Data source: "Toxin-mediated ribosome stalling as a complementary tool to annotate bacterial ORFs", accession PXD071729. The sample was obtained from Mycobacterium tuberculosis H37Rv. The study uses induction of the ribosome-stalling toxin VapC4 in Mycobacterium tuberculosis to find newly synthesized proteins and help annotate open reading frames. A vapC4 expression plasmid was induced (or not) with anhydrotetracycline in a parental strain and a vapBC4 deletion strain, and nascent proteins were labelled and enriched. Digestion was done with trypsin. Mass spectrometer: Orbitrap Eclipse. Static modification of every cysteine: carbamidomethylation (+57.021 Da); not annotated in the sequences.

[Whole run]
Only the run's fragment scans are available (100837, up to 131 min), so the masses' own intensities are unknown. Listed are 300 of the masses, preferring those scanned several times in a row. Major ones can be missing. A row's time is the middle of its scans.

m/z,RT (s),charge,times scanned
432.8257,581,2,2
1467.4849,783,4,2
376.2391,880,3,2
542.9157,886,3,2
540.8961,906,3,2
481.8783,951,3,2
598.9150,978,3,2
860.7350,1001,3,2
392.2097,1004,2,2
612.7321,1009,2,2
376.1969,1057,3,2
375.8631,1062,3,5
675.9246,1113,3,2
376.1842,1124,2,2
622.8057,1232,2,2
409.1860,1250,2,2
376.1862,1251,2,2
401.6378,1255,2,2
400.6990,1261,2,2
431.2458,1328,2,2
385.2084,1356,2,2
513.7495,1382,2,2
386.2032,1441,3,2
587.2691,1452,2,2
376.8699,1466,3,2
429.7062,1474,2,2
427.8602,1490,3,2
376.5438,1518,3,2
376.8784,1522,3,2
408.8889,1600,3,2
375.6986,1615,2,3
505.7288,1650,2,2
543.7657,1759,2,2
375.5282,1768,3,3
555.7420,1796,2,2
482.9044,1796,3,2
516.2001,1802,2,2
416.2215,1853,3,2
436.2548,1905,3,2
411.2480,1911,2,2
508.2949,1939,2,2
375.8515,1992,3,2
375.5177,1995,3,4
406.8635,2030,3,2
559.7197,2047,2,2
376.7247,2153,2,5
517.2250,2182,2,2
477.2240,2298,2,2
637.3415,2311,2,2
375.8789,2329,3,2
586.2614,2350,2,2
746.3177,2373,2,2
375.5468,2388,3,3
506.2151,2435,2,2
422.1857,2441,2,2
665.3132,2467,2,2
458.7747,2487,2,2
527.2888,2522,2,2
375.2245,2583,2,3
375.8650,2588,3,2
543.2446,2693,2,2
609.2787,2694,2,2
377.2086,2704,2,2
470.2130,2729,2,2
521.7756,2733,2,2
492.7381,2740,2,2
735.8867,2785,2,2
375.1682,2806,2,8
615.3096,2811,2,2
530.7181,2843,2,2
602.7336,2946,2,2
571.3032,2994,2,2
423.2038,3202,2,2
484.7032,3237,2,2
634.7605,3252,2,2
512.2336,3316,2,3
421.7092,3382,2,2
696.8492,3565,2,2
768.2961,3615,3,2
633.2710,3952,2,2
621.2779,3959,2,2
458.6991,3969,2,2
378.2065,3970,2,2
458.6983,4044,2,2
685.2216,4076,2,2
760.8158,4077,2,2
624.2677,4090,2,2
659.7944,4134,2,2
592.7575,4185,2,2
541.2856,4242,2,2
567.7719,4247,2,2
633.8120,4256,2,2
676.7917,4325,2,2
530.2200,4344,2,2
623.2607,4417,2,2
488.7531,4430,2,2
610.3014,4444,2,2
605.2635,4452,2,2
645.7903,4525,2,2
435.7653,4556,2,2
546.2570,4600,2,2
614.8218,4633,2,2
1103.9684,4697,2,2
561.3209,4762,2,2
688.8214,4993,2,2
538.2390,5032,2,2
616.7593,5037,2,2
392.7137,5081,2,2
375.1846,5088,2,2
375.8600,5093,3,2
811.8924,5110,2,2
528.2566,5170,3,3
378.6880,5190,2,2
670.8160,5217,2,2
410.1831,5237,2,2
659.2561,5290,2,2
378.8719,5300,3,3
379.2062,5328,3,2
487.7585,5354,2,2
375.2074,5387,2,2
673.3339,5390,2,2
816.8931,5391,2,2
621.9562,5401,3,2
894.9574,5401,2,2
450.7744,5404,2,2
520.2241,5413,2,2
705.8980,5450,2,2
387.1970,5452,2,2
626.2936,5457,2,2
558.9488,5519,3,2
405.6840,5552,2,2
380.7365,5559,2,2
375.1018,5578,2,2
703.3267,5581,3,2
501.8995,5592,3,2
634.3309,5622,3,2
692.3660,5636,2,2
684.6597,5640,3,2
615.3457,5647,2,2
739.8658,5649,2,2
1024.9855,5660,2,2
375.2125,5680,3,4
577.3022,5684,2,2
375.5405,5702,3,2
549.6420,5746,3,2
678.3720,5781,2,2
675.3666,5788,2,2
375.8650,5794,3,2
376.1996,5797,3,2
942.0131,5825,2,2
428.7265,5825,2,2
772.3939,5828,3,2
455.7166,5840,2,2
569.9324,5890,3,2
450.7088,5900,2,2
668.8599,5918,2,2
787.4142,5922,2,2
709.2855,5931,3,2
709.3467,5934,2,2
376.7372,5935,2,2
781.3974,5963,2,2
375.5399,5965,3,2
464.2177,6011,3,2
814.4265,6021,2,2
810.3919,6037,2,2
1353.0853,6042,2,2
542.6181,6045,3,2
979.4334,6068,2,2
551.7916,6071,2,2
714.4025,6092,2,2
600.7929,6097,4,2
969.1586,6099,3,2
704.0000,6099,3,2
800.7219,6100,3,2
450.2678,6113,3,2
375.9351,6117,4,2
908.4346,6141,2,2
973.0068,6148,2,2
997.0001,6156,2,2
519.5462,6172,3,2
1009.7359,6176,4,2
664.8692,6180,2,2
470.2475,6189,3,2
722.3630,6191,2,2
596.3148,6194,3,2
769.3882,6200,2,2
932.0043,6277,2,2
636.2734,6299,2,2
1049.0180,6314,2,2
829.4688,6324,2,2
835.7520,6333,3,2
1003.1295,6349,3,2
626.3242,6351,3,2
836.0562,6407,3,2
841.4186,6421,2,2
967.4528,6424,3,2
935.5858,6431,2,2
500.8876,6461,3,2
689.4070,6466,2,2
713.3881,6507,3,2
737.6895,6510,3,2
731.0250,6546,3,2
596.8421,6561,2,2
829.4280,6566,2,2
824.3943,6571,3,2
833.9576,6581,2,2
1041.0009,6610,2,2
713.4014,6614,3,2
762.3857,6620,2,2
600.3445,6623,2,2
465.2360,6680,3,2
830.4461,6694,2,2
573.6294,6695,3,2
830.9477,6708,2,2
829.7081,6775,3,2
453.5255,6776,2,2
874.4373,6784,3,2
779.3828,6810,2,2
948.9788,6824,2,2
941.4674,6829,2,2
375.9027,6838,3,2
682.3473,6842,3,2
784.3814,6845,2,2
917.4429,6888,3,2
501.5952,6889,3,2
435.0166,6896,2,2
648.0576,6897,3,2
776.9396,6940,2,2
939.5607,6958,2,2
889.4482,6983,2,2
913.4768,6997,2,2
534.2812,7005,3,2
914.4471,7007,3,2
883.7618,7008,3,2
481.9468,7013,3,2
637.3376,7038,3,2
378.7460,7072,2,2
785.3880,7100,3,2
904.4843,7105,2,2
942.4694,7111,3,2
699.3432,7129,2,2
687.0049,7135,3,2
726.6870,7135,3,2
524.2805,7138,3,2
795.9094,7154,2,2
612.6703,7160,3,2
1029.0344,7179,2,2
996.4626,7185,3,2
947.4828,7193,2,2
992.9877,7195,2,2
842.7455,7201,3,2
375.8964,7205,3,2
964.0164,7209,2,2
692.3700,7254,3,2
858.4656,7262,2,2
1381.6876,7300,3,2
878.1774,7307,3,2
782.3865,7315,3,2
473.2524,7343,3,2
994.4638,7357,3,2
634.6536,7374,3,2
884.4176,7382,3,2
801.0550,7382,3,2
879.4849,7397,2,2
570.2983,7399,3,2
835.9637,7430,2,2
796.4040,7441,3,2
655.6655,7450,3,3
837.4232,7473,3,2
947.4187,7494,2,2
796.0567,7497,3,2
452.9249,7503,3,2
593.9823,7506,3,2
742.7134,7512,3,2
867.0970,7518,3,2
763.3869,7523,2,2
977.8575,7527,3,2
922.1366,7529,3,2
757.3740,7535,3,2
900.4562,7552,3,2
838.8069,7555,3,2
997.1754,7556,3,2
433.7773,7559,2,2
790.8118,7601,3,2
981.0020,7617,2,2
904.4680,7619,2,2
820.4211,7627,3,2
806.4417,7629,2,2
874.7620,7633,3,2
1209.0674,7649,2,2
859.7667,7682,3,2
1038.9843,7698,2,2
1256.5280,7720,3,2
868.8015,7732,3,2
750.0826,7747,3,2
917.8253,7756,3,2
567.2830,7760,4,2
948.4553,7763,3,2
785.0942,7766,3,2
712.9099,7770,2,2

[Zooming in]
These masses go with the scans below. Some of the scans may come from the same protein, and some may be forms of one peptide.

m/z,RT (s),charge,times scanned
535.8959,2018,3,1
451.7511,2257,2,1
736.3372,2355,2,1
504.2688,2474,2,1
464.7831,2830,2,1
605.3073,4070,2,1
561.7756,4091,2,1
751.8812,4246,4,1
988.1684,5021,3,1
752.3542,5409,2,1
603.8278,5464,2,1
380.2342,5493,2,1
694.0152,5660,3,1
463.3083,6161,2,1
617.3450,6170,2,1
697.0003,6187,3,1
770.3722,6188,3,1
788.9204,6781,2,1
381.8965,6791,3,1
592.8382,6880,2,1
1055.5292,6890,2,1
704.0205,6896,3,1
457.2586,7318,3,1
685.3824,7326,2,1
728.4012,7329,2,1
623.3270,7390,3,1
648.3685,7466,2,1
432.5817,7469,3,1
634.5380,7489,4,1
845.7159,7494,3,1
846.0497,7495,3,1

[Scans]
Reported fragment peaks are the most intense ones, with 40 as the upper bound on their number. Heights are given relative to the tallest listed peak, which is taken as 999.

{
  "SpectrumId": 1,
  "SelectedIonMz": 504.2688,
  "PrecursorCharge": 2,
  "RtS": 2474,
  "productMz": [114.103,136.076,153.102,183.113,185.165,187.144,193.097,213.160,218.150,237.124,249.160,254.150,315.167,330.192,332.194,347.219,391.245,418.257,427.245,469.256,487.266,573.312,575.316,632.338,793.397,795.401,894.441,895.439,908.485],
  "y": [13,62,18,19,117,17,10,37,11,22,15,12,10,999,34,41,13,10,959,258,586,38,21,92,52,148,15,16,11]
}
What it could be:
1) LTGYGGGINR (0.90)
From: Methylated-DNA--protein-cysteine methyltransferase (ogt, P9WJW5)
Fragment matches: 573.312 (y6), 793.397 (y8), 894.441 (y9), 254.150 (b3-H2O), 187.144 (a2), 136.076 (Y immonium), 895.439 (y9 isotope)
Likely also present: VLYGGSVNAK/2 at m/z 504.28, with 213.160 (b2), 218.150 (y2), 332.194 (y3), 575.316 (y6), 632.338 (y7), 795.401 (y8), 908.485 (y9)

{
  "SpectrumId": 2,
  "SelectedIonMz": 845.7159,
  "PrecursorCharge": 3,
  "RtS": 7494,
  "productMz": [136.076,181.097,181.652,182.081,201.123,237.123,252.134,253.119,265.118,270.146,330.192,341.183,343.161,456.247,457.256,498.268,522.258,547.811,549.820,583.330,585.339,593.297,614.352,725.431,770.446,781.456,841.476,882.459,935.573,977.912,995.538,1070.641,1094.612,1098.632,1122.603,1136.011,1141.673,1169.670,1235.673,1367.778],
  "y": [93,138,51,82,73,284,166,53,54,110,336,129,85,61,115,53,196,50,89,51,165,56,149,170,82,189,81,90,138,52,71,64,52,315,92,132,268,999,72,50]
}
What it could be:
1) TYSCAYFERDDMTLHEAQVAK (0.60)
From: Methoxy mycolic acid synthase MmaA3 (mmaA3, P0CH91), if the peptide is right
Fragment matches: 1136.011 (y19++), 265.118 (b2), 201.123 (y2-NH3), 237.123 (a2), 136.076 (Y immonium)

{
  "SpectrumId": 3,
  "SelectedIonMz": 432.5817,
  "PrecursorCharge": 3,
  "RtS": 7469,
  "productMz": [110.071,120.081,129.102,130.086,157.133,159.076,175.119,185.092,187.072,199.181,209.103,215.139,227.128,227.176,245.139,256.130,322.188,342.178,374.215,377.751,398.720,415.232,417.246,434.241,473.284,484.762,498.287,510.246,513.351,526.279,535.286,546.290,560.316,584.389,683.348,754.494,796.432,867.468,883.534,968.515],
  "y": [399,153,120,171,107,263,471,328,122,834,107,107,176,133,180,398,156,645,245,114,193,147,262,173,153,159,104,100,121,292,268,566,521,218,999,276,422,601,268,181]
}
What it could be:
1) LITTALHELER (0.99)
From: Steroid 3-ketoacyl-CoA thiolase (fadA5, I6XHI4)
Fragment matches: 175.119 (y1), 417.246 (y3), 546.290 (y4), 683.348 (y5), 342.178 (y5++), 796.432 (y6), 398.720 (y6++), 867.468 (y7), 434.241 (y7++), 968.515 (y8), 484.762 (y8++), 535.286 (y9++), 227.176 (b2), 526.279 (y9-H2O++), 199.181 (a2), 215.139 (int IT), 322.188 (int ALH), 110.071 (H immonium)
Likely also present: DALIEGLALKPR/3 at m/z 432.59, with 187.072 (b2), 513.351 (y4), 584.389 (y5), 754.494 (y7), 883.534 (y8)

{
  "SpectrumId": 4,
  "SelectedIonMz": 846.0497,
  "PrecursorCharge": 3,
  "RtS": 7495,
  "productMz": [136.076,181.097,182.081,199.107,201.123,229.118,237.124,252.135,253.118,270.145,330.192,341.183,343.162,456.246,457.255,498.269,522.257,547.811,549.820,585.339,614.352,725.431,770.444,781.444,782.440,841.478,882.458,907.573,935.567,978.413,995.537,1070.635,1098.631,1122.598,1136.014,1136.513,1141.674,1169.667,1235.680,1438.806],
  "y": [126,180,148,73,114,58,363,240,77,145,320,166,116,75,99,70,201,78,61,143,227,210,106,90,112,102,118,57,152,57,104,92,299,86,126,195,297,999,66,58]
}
What it could be:
1) TYSCAYFERDDMTLHEAQVAK selected as M+1 (0.60)
From: Methoxy mycolic acid synthase MmaA3 (mmaA3, P0CH91), if the peptide is right
Fragment matches: 1136.014 (y19++), 201.123 (y2-NH3), 237.124 (a2), 136.076 (Y immonium), 1136.513 (y19++ isotope)

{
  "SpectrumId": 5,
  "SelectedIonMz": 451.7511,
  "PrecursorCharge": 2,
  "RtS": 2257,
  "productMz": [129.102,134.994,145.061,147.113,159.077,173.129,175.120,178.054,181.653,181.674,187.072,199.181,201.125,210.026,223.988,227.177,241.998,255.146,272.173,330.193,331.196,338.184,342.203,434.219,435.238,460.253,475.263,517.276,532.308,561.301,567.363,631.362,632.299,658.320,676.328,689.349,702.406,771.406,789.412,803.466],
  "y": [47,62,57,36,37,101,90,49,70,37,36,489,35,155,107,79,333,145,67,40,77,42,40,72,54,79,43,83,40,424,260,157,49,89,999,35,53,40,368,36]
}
What it could be:
1) ILDTSTPR (0.99)
From: Medium/long-chain-fatty-acid--CoA ligase FadD17 (fadD1, P72007)
Fragment matches: 175.120 (y1), 272.173 (y2), 460.253 (y4), 561.301 (y5), 676.328 (y6), 789.412 (y7), 227.177 (b2), 342.203 (b3), 255.146 (y2-NH3), 658.320 (y6-H2O), 771.406 (y7-H2O), 199.181 (a2)

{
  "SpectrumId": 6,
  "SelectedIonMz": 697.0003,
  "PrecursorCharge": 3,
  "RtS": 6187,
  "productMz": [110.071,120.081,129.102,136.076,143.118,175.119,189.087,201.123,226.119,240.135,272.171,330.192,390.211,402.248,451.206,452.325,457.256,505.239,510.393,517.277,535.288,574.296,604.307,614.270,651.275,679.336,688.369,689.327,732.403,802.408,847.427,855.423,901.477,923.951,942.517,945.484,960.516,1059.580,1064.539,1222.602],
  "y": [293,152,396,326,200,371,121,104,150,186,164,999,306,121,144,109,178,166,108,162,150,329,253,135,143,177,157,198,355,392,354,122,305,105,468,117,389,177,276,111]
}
What it could be:
1) NQHAYCQQVLDKVDTNR (0.99)
From: Methoxy mycolic acid synthase MmaA3 (mmaA3, P0CH91)
Fragment matches: 175.119 (y1), 390.211 (y3), 505.239 (y4), 604.307 (y5), 732.403 (y6), 847.427 (y7), 960.516 (y8), 1059.580 (y9), 855.423 (y14++), 923.951 (y15++), 451.206 (b4), 614.270 (b5), 110.071 (H immonium), 136.076 (Y immonium)

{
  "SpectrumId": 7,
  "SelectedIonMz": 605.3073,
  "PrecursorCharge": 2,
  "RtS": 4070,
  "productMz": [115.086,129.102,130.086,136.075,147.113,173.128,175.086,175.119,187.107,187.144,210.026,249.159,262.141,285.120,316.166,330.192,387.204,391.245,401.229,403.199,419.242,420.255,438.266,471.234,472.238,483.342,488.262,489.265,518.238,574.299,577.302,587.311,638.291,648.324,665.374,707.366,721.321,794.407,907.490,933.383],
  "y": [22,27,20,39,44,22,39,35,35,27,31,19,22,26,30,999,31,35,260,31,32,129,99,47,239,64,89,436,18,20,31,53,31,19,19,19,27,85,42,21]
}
What it could be:
1) GGSTLEQQYVK (0.90)
From: Murein polymerase (ponA2, A0A5R1Z6W3)
Fragment matches: 147.113 (y1), 665.374 (y5), 794.407 (y6), 907.490 (y7), 129.102 (y1-H2O), 130.086 (y1-NH3), 648.324 (y5-NH3), 285.120 (b4-H2O), 136.075 (Y immonium)

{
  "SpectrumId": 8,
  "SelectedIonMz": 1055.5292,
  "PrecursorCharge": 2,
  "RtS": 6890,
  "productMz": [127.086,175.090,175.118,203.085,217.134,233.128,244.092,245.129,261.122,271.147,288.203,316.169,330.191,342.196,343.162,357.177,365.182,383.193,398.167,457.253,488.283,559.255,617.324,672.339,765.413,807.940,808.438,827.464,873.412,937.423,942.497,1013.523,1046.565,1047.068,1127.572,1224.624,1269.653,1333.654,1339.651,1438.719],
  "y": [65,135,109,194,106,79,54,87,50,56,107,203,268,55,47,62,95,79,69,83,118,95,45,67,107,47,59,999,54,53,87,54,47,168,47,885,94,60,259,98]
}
What it could be:
1) AMILDGAVDPNADPIEAELR (0.99)
From: Serine protease Hip1 (hip1, P9WHR3)
Fragment matches: 175.118 (y1), 288.203 (y2), 488.283 (y4), 617.324 (y5), 827.464 (y7), 942.497 (y8), 1013.523 (y9), 1127.572 (y10), 1224.624 (y11), 1339.651 (y12), 1438.719 (y13), 203.085 (b2), 316.169 (b3), 672.339 (b7), 175.090 (a2), 244.092 (int DGA), 343.162 (int DGAV), 357.177 (int LDGA), 383.193 (int AVDP), 398.167 (int DPNA)

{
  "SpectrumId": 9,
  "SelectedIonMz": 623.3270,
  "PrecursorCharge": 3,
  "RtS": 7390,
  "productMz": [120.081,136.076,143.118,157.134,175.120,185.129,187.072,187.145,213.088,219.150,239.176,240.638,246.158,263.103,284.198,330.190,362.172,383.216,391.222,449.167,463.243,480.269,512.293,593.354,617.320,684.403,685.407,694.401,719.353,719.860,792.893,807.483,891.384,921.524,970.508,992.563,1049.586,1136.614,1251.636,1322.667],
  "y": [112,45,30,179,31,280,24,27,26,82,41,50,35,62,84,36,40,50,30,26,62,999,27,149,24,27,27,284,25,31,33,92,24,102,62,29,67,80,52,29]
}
What it could be:
1) LAVFDADSGANLTIPHRA (0.99)
From: Trehalose import ATP-binding protein SugC (sugC, P9WQI3)
Fragment matches: 246.158 (y2), 383.216 (y3), 480.269 (y4), 240.638 (y4++), 593.354 (y5), 694.401 (y6), 807.483 (y7), 921.524 (y8), 992.563 (y9), 1049.586 (y10), 1136.614 (y11), 1251.636 (y12), 1322.667 (y13), 719.353 (y14++), 792.893 (y15++), 185.129 (b2), 284.198 (b3), 463.243 (y4-NH3), 157.134 (a2), 187.072 (int DA), 263.103 (int FD), 362.172 (int VFD), 391.222 (int PHR), 449.167 (int FDAD), 120.081 (F immonium), 719.860 (y14++ isotope)

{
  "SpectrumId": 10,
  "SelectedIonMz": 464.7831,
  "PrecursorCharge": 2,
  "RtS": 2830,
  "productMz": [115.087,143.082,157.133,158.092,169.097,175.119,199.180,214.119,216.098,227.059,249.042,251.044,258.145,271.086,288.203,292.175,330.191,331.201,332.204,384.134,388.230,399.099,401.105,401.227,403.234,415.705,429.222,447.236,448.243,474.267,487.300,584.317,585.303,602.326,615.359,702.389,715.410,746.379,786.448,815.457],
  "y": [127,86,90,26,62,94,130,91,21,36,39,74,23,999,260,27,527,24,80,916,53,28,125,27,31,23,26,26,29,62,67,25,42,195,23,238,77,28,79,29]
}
What it could be:
1) LISQVGVGR (0.90)
From: Murein polymerase (ponA2, A0A5R1Z6W3)
Fragment matches: 175.119 (y1), 388.230 (y4), 487.300 (y5), 615.359 (y6), 702.389 (y7), 158.092 (y1-NH3), 199.180 (a2)
Likely also present: AAAIQADLR/2 at m/z 464.76, with 143.082 (b2), 214.119 (b3), 288.203 (y2), 474.267 (y4), 602.326 (y5), 715.410 (y6), 786.448 (y7)

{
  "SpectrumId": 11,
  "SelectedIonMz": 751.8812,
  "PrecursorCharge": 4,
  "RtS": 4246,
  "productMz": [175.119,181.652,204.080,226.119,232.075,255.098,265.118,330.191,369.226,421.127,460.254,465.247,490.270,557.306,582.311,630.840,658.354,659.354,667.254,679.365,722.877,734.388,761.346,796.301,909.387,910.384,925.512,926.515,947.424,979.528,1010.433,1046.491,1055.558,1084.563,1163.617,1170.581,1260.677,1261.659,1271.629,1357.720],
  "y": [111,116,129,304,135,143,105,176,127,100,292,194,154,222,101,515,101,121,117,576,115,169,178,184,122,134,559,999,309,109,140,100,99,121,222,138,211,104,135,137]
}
What it could be:
1) [Acetyl]-TETPQPAAPPPSAATTSPPPSPQQEKPPR (0.90)
From: Conserved hypothetical proline rich protein (Rv3705A, I6YGY9)
Fragment matches: 175.119 (y1), 369.226 (y3), 979.528 (y8), 490.270 (y8++), 1163.617 (y10), 582.311 (y10++), 1260.677 (y11), 630.840 (y11++), 1357.720 (y12), 679.365 (y12++), 722.877 (y13++), 658.354 (y19+++), 255.098 (b2-H2O), 465.247 (int PQPAA)
Likely also present: AQEEVWGEDPSTR/2 at m/z 752.34, with 460.254 (y4), 761.346 (y7), 947.424 (y8), 1046.491 (y9)

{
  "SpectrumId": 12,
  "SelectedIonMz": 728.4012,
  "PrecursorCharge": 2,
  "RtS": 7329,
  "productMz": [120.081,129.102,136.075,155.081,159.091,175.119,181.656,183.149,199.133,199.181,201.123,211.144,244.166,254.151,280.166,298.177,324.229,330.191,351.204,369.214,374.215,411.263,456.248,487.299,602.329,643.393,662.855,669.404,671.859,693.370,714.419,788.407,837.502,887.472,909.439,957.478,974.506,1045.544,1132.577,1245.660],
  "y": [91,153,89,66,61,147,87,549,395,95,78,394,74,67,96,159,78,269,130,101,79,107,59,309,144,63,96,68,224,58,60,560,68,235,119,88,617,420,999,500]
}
What it could be:
1) LPLSASVWDIAQR (0.99)
From: Conserved protein (Rv3190A, I6XGJ1)
Fragment matches: 175.119 (y1), 374.215 (y3), 487.299 (y4), 602.329 (y5), 788.407 (y6), 887.472 (y7), 974.506 (y8), 1045.544 (y9), 1132.577 (y10), 1245.660 (y11), 671.859 (y12++), 211.144 (b2), 324.229 (b3), 411.263 (b4), 957.478 (y8-NH3), 662.855 (y12-H2O++), 183.149 (a2), 201.123 (int LS), 280.166 (int PLS-H2O), 298.177 (int PLS), 369.214 (int PLSA), 456.248 (int PLSAS), 159.091 (W immonium)

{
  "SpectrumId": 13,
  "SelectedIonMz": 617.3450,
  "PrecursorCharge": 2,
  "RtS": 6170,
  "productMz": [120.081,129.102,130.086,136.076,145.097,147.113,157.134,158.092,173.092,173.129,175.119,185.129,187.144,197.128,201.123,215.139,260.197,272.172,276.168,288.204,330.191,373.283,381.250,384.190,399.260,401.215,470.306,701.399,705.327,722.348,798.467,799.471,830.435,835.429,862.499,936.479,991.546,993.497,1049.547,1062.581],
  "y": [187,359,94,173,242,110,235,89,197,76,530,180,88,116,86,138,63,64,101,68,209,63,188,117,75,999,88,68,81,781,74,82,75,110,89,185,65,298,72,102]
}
What it could be:
1) ALLTIPYGETR (0.99)
From: Methylated-DNA--protein-cysteine methyltransferase (ogt, P9WJW5)
Fragment matches: 175.119 (y1), 276.168 (y2), 722.348 (y6), 835.429 (y7), 936.479 (y8), 185.129 (b2), 399.260 (b4), 158.092 (y1-NH3), 705.327 (y6-NH3), 381.250 (b4-H2O), 157.134 (a2), 136.076 (Y immonium)

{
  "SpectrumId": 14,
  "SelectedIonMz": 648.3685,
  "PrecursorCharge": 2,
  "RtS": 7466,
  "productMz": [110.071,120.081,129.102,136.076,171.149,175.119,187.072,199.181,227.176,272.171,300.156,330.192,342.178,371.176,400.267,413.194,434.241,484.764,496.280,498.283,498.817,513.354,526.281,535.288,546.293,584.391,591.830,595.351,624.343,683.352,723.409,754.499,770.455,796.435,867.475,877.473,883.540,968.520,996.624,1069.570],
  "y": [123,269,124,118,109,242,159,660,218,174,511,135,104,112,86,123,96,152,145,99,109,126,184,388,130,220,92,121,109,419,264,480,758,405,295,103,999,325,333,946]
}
The same neutral mass as scan 3, in a different charge state and at about the same time. Shared peaks include scan 3's y5, y5++, y6, y7, y7++, y8, y8++ and y9++.
What it could be:
1) LITTALHELER (0.99)
From: Steroid 3-ketoacyl-CoA thiolase (fadA5, I6XHI4)
Fragment matches: 175.119 (y1), 546.293 (y4), 683.352 (y5), 342.178 (y5++), 796.435 (y6), 867.475 (y7), 434.241 (y7++), 968.520 (y8), 484.764 (y8++), 1069.570 (y9), 535.288 (y9++), 591.830 (y10++), 227.176 (b2), 526.281 (y9-H2O++), 199.181 (a2), 110.071 (H immonium)
Likely also present: DALIEGLALKPR/2 at m/z 648.39, with 187.072 (b2), 272.171 (y2), 300.156 (b3), 400.267 (y3), 513.354 (y4), 584.391 (y5), 754.499 (y7), 883.540 (y8), 996.624 (y9)

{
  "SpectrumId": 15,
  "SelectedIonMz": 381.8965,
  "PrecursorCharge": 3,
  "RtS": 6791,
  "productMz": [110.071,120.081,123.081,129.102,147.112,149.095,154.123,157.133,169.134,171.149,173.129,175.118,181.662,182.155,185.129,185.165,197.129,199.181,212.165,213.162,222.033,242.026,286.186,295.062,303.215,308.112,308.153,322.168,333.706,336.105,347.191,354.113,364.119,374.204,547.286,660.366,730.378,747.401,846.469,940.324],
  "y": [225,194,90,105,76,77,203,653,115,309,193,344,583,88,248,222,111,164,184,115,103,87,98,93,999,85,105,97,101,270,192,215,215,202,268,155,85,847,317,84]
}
What it could be:
1) LAIVSIEDKR (0.99)
From: Murein polymerase (ponA2, A0A5R1Z6W3)
Fragment matches: 175.118 (y1), 303.215 (y2), 547.286 (y4), 660.366 (y5), 747.401 (y6), 374.204 (y6++), 846.469 (y7), 185.129 (b2), 286.186 (y2-NH3), 730.378 (y6-NH3), 157.133 (a2), 185.165 (int IV-CO), 213.162 (int IV)

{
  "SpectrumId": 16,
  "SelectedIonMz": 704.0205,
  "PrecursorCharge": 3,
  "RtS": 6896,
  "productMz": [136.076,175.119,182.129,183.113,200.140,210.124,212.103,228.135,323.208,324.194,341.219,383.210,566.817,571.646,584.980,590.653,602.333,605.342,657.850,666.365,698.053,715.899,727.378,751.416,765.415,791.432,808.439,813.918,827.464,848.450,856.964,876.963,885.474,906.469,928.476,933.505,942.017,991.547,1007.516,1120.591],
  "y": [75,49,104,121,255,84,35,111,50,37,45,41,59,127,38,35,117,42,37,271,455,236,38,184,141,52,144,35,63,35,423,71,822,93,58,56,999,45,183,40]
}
What it could be:
1) AMILDGAVDPNADPIEAELR (0.60)
From: Serine protease Hip1 (hip1, P9WHR3), if the peptide is right
Fragment matches: 175.119 (y1), 827.464 (y7)

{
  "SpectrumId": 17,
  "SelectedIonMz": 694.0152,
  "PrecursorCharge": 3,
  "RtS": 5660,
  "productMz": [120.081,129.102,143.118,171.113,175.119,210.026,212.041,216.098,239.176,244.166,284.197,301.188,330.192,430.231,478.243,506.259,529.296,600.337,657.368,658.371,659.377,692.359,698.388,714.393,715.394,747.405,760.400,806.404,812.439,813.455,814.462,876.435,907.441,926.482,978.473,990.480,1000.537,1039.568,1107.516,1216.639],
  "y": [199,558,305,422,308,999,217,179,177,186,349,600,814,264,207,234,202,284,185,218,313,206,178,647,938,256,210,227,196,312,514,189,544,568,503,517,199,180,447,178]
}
What it could be:
1) LKDAGFQVADQTNSVNSSAK (0.90)
From: Murein polymerase (ponA2, A0A5R1Z6W3)
Fragment matches: 506.259 (y5), 692.359 (y7), 806.404 (y8), 907.441 (y9), 760.400 (b7), 430.231 (b8++), 129.102 (y1-H2O), 120.081 (F immonium)
Likely also present: VALINNGNLGM[Oxidation]VR/2 at m/z 693.88, with 171.113 (b2), 175.119 (y1), 284.197 (b3), 478.243 (y4), 876.435 (y8), 990.480 (y9)

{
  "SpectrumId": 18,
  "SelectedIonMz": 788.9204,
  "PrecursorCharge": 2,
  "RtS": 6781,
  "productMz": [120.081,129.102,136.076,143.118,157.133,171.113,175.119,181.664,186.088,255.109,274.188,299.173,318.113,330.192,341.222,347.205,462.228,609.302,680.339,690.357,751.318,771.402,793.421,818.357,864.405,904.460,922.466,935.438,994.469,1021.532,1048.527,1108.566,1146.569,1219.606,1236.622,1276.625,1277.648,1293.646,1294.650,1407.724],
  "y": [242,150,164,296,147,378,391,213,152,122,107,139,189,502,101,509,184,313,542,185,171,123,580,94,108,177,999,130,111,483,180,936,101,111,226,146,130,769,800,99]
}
What it could be:
1) VAIGQSVELAFDTAR (0.99)
From: Trehalose import ATP-binding protein SugC (sugC, P9WQI3)
Fragment matches: 175.119 (y1), 347.205 (y3), 462.228 (y4), 609.302 (y5), 680.339 (y6), 793.421 (y7), 922.466 (y8), 1021.532 (y9), 1108.566 (y10), 1236.622 (y11), 1293.646 (y12), 171.113 (b2), 341.222 (b4), 904.460 (y8-H2O), 1219.606 (y11-NH3), 1276.625 (y12-NH3), 143.118 (a2), 186.088 (int GQ), 299.173 (int IGQ), 120.081 (F immonium), 1294.650 (y12 isotope)

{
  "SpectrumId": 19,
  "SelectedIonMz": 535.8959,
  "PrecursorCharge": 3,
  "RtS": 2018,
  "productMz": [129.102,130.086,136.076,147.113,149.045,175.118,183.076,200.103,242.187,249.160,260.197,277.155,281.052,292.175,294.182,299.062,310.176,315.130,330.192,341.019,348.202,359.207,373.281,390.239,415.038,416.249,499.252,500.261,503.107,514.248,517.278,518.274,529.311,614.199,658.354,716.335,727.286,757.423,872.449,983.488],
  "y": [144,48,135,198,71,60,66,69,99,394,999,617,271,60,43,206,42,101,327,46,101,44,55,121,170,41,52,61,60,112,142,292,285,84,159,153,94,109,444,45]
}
What it could be:
1) HCGSGDLYGGNEPSR (0.90)
From: Murein polymerase (ponA2, A0A5R1Z6W3)
Fragment matches: 175.118 (y1), 359.207 (y3), 716.335 (y7), 614.199 (b6), 727.286 (b7), 136.076 (Y immonium)
Likely also present: AQDVEPSAVR/2 at m/z 536.27, with 200.103 (b2), 315.130 (b3), 529.311 (y5), 658.354 (y6), 757.423 (y7), 872.449 (y8)

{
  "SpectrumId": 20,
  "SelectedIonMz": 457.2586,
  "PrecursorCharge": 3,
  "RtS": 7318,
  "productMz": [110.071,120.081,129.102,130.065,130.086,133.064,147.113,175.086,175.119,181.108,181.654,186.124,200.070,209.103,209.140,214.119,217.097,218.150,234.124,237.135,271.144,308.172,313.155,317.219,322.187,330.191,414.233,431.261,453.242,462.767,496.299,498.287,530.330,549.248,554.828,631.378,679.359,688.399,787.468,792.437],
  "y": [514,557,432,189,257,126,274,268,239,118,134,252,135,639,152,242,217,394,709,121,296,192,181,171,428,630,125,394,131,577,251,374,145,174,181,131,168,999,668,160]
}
What it could be:
1) NFLAHVGTVNVAK (0.99)
From: Serine protease Hip1 (hip1, P9WHR3)
Fragment matches: 147.113 (y1), 218.150 (y2), 317.219 (y3), 431.261 (y4), 530.330 (y5), 631.378 (y6), 688.399 (y7), 787.468 (y8), 462.767 (y9++), 498.287 (y10++), 554.828 (y11++), 129.102 (y1-H2O), 130.086 (y1-NH3), 414.233 (y4-NH3), 234.124 (a2), 181.108 (int AH-CO), 186.124 (int VN-CO), 209.103 (int AH), 209.140 (int HV-CO), 214.119 (int VN), 237.135 (int HV), 308.172 (int AHV), 322.187 (int LAH), 110.071 (H immonium), 120.081 (F immonium)

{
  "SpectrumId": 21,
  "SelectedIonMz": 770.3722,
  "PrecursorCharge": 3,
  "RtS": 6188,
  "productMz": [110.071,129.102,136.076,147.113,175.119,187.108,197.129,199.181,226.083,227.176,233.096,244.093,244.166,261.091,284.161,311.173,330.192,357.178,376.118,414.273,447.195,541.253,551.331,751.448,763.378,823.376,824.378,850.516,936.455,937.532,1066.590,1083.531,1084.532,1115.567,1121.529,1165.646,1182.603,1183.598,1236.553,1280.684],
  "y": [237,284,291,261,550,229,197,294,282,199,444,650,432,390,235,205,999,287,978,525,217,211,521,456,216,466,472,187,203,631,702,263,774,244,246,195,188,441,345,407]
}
What it could be:
1) LGTTTVYVTHDQTEAMTLGDR (0.60)
From: Trehalose import ATP-binding protein SugC (sugC, P9WQI3), if the peptide is right
Fragment matches: 175.119 (y1), 763.378 (y7), 1121.529 (y10), 1236.553 (y11), 244.166 (a3), 110.071 (H immonium), 136.076 (Y immonium)
Likely also present: MEDVESVSLHGPLK/2 at m/z 770.89, with 147.113 (y1), 261.091 (b2), 376.118 (b3), 414.273 (y4), 551.331 (y5), 751.448 (y7), 850.516 (y8), 1066.590 (y10), 1280.684 (y12)

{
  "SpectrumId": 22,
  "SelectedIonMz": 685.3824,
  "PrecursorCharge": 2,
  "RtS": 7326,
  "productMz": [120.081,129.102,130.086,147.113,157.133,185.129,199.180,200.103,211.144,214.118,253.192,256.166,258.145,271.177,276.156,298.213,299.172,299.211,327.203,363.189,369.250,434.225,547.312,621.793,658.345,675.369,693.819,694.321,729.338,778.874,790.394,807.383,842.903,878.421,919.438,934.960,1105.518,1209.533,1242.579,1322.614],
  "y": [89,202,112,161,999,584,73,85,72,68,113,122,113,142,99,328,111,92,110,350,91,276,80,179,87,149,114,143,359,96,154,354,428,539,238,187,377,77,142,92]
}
What it could be:
1) NFLAHVGTVNVAK (0.60)
From: Serine protease Hip1 (hip1, P9WHR3), if the peptide is right
Fragment matches: 147.113 (y1), 129.102 (y1-H2O), 130.086 (y1-NH3), 120.081 (F immonium)
Likely also present: ALIAAGVAGSHWEDQLASEK/3 at m/z 685.02, with 185.129 (b2), 276.156 (y2), 298.213 (b3), 363.189 (y3), 369.250 (b4), 434.225 (y4), 547.312 (y5), 675.369 (y6), 790.394 (y7), 919.438 (y8), 1105.518 (y9), 1242.579 (y10)

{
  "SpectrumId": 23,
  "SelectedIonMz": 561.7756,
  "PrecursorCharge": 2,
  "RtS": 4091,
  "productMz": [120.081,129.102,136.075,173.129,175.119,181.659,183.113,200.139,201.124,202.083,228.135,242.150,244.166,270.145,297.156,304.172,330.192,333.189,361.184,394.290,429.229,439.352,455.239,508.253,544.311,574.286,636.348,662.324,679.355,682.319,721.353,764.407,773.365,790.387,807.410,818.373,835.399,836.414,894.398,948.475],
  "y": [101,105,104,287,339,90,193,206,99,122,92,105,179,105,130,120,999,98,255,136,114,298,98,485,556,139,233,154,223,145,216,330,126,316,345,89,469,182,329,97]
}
What it could be:
1) SSINFDQSPK (0.99)
From: Possible transcriptional regulatory protein (Probably TetR-family) (Rv0238, O53661)
Fragment matches: 244.166 (y2), 574.286 (y5), 721.353 (y6), 361.184 (y6++), 835.399 (y7), 948.475 (y8), 129.102 (y1-H2O), 818.373 (y7-NH3), 270.145 (b3-H2O), 120.081 (F immonium)

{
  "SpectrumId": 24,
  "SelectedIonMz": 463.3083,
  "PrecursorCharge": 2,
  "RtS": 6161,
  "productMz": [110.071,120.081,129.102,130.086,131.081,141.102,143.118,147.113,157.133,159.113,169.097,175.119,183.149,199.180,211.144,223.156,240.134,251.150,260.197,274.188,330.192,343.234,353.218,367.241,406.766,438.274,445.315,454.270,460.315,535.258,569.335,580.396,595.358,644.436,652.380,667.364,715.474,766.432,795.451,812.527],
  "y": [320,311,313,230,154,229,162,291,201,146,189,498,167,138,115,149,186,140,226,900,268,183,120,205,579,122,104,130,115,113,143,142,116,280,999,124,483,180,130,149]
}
What it could be:
1) LPAAITVLK (0.99)
From: Murein polymerase (ponA2, A0A5R1Z6W3)
Fragment matches: 147.113 (y1), 260.197 (y2), 460.315 (y4), 644.436 (y6), 715.474 (y7), 812.527 (y8), 406.766 (y8++), 211.144 (b2), 353.218 (b4), 129.102 (y1-H2O), 130.086 (y1-NH3), 183.149 (a2), 240.134 (int PAA), 454.270 (int PAAIT)

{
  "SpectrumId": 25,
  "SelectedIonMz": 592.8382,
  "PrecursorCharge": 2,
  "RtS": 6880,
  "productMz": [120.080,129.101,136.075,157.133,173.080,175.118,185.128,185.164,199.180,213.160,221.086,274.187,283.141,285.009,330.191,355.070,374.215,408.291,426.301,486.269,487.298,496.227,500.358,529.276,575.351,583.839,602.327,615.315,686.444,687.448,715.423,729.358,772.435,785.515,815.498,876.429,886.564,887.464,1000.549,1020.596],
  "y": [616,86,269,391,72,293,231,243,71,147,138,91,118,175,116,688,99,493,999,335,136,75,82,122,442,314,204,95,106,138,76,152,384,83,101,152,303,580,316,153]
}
What it could be:
1) ALLDGLDLAGAR (0.99)
From: Medium/long-chain-fatty-acid--CoA ligase FadD17 (fadD1, P72007)
Fragment matches: 175.118 (y1), 374.215 (y4), 487.298 (y5), 602.327 (y6), 715.423 (y7), 772.435 (y8), 887.464 (y9), 1000.549 (y10), 185.128 (b2), 157.133 (a2), 583.839 (precursor-H2O++)

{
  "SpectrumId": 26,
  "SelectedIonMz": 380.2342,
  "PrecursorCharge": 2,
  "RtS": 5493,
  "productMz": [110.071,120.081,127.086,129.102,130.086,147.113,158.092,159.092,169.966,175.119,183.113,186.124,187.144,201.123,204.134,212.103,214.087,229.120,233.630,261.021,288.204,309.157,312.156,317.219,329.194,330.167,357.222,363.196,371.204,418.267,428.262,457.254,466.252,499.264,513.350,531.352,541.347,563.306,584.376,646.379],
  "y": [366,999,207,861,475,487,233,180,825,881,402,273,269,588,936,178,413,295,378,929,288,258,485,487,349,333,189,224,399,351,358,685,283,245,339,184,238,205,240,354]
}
What it could be:
1) LDLTLGK (0.99)
From: Methoxy mycolic acid synthase MmaA3 (mmaA3, P0CH91)
Fragment matches: 147.113 (y1), 204.134 (y2), 317.219 (y3), 418.267 (y4), 531.352 (y5), 646.379 (y6), 229.120 (b2), 129.102 (y1-H2O), 130.086 (y1-NH3), 186.124 (y2-H2O), 201.123 (a2), 312.156 (int DLT-H2O), 330.167 (int DLT)

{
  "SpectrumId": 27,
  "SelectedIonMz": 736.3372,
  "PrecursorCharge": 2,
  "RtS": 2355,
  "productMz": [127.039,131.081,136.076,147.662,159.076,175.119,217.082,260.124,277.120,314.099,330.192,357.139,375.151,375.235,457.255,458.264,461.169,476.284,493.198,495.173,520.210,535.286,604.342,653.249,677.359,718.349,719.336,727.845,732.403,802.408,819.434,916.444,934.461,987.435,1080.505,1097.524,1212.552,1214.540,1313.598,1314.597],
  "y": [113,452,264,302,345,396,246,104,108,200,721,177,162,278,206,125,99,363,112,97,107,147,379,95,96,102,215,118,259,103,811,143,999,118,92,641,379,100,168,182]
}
What it could be:
1) SATDYDSQQTSLR (0.99)
From: Ribonuclease VapC17 (vapC17, P9WF95)
Fragment matches: 175.119 (y1), 375.235 (y3), 476.284 (y4), 604.342 (y5), 732.403 (y6), 819.434 (y7), 934.461 (y8), 1097.524 (y9), 1212.552 (y10), 1313.598 (y11), 159.076 (b2), 260.124 (b3), 375.151 (b4), 653.249 (b6), 802.408 (y7-NH3), 916.444 (y8-H2O), 1080.505 (y9-NH3), 357.139 (b4-H2O), 520.210 (b5-H2O), 131.081 (a2), 217.082 (int TD), 495.173 (int TDYD), 136.076 (Y immonium), 1314.597 (y11 isotope)

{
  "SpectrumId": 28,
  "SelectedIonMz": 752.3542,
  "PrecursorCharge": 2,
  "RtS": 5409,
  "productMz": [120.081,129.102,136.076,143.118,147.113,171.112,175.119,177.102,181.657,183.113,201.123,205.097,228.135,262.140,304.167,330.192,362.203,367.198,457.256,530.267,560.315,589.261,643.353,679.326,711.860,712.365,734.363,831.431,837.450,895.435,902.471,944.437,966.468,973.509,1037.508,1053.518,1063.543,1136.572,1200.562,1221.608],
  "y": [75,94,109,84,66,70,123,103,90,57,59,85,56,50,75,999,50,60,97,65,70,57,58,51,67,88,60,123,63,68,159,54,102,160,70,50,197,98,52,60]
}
What it could be:
1) NQHAYCQQVLDK (0.90)
From: Methoxy mycolic acid synthase MmaA3 (mmaA3, P0CH91)
Fragment matches: 147.113 (y1), 262.140 (y2), 1053.518 (y8), 129.102 (y1-H2O), 136.076 (Y immonium)
Likely also present: GFVYAASTM[Oxidation]GVTGAR/2 at m/z 752.37, with 175.119 (y1), 205.097 (b2), 304.167 (b3), 560.315 (y6), 895.435 (y9), 966.468 (y10), 1037.508 (y11), 1200.562 (y12)

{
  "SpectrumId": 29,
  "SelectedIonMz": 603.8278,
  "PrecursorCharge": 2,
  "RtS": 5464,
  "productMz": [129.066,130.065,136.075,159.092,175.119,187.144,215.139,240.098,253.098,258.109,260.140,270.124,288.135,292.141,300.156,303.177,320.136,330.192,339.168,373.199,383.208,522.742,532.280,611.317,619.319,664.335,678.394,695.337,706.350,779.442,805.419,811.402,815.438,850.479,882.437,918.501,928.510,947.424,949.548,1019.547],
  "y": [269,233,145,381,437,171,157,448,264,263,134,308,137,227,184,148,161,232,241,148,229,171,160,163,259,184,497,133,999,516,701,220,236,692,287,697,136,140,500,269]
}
What it could be:
1) EQVATGGYLIR (0.99)
From: Murein polymerase (ponA2, A0A5R1Z6W3)
Fragment matches: 175.119 (y1), 678.394 (y6), 779.442 (y7), 850.479 (y8), 949.548 (y9), 258.109 (b2), 240.098 (b2-H2O), 339.168 (b3-H2O), 136.075 (Y immonium)
Likely also present: WTLVSSTQQR/2 at m/z 603.32, with 288.135 (b2), 303.177 (y2), 619.319 (y5), 706.350 (y6), 805.419 (y7), 918.501 (y8), 1019.547 (y9)

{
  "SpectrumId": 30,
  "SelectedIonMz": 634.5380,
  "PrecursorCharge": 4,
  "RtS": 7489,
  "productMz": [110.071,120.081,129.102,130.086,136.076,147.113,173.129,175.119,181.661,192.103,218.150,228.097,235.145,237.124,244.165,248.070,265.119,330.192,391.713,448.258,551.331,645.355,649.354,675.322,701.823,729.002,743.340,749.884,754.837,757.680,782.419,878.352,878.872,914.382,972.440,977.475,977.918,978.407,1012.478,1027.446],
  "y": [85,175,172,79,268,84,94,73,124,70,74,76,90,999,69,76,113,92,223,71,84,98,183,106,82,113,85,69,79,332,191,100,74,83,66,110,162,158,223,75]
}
What it could be:
1) TYSCAYFERDDMTLHEAQVAK (0.90)
From: Methoxy mycolic acid synthase MmaA3 (mmaA3, P0CH91)
Fragment matches: 147.113 (y1), 218.150 (y2), 645.355 (y6), 782.419 (y7), 391.713 (y7++), 448.258 (y8++), 1012.478 (y17++), 675.322 (y17+++), 757.680 (y19+++), 265.119 (b2), 129.102 (y1-H2O), 130.086 (y1-NH3), 237.124 (a2), 248.070 (int SC), 110.071 (H immonium), 120.081 (F immonium), 136.076 (Y immonium)

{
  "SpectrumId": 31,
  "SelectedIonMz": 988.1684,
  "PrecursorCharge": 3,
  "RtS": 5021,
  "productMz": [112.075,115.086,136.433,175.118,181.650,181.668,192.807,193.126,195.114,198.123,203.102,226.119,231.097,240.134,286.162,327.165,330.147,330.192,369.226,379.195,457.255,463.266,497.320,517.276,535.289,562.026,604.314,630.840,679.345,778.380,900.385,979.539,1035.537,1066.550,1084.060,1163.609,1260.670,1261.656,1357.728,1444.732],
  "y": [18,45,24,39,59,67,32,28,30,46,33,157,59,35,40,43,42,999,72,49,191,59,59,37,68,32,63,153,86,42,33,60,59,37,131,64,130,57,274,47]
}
Against scan 11, the neutral mass is about 42.01 Da lighter. The peaks in common include scan 11's y1, y3, y8, y10, y11, y11++ and y12.
What it could be:
1) TETPQPAAPPPSAATTSPPPSPQQEKPPR (0.90)
From: Conserved hypothetical proline rich protein (Rv3705A, I6YGY9)
Fragment matches: 175.118 (y1), 369.226 (y3), 497.320 (y4), 979.539 (y8), 1066.550 (y9), 1163.609 (y10), 1260.670 (y11), 630.840 (y11++), 1357.728 (y12), 1444.732 (y13), 1035.537 (y20++), 1084.060 (y21++), 231.097 (b2), 778.380 (b8-H2O), 203.102 (a2), 240.134 (int PAA), 327.165 (int TPQ), 379.195 (int PPPS)

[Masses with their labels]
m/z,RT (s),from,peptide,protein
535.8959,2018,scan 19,HCGSGDLYGGNEPSR,ponA2
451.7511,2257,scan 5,ILDTSTPR,fadD1
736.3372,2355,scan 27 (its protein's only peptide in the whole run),SATDYDSQQTSLR,vapC17 (rests on one peptide)
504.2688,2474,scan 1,LTGYGGGINR,ogt
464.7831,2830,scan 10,LISQVGVGR,ponA2
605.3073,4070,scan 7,GGSTLEQQYVK,ponA2
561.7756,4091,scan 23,SSINFDQSPK,Possible transcriptional regulatory protein (Probably TetR-family) (O53661)
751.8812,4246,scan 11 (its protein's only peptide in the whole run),[Acetyl]-TETPQPAAPPPSAATTSPPPSPQQEKPPR,Conserved hypothetical proline rich protein (I6YGY9) (rests on one peptide)
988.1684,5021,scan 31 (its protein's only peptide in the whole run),TETPQPAAPPPSAATTSPPPSPQQEKPPR,Conserved hypothetical proline rich protein (I6YGY9) (rests on one peptide)
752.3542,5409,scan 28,NQHAYCQQVLDK,mmaA3
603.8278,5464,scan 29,EQVATGGYLIR,ponA2
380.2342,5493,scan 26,LDLTLGK,mmaA3
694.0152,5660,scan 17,LKDAGFQVADQTNSVNSSAK,ponA2
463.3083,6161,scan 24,LPAAITVLK,ponA2
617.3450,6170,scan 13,ALLTIPYGETR,ogt
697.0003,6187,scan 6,NQHAYCQQVLDKVDTNR,mmaA3
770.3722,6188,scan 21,LGTTTVYVTHDQTEAMTLGDR (uncertain),"sugC, if the peptide is right"
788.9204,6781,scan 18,VAIGQSVELAFDTAR,sugC
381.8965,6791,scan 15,LAIVSIEDKR,ponA2
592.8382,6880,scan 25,ALLDGLDLAGAR,fadD1
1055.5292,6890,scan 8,AMILDGAVDPNADPIEAELR,hip1
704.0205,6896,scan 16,AMILDGAVDPNADPIEAELR (uncertain),"hip1, if the peptide is right"
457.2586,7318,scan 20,NFLAHVGTVNVAK,hip1
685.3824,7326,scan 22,NFLAHVGTVNVAK (uncertain),"hip1, if the peptide is right"
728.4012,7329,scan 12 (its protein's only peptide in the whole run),LPLSASVWDIAQR,Conserved protein (I6XGJ1) (rests on one peptide)
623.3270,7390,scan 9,LAVFDADSGANLTIPHRA,sugC
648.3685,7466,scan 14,LITTALHELER,fadA5
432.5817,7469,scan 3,LITTALHELER,fadA5
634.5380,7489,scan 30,TYSCAYFERDDMTLHEAQVAK,mmaA3
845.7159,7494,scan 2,TYSCAYFERDDMTLHEAQVAK (uncertain),"mmaA3, if the peptide is right"
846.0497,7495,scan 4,TYSCAYFERDDMTLHEAQVAK selected as M+1 (uncertain),"mmaA3, if the peptide is right"

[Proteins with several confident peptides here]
- Scans 1 and 13: 2 peptides of Methylated-DNA--protein-cysteine methyltransferase (ogt, P9WJW5). These scans cover residues 83-93 and 136-145 of its 165 residues.
- Scans 5 and 25: 2 peptides of Medium/long-chain-fatty-acid--CoA ligase FadD17 (fadD1, P72007). These scans cover residues 111-130 of its 532 residues.
- Scans 6, 26, 28 and 30: 4 peptides of Methoxy mycolic acid synthase MmaA3 (mmaA3, P0CH91). These scans cover residues 38-65 and 104-120 of its 293 residues. Scans 2 and 4 may belong here too.
- Scans 7, 10, 15, 17, 19, 24 and 29: 7 peptides of Murein polymerase (ponA2, A0A5R1Z6W3). These scans cover residues 5-13, 95-104, 132-142, 313-323, 472-480, 655-669 and 718-737 of its 810 residues.
- Scans 8 and 20: 2 peptides of Serine protease Hip1 (hip1, P9WHR3). These scans cover residues 196-208 and 247-266 of its 520 residues. Scans 16 and 22 may belong here too.
- Scans 9 and 18: 2 peptides of Trehalose import ATP-binding protein SugC (sugC, P9WQI3). These scans cover residues 361-393 of its 393 residues. Scan 21 may belong here too.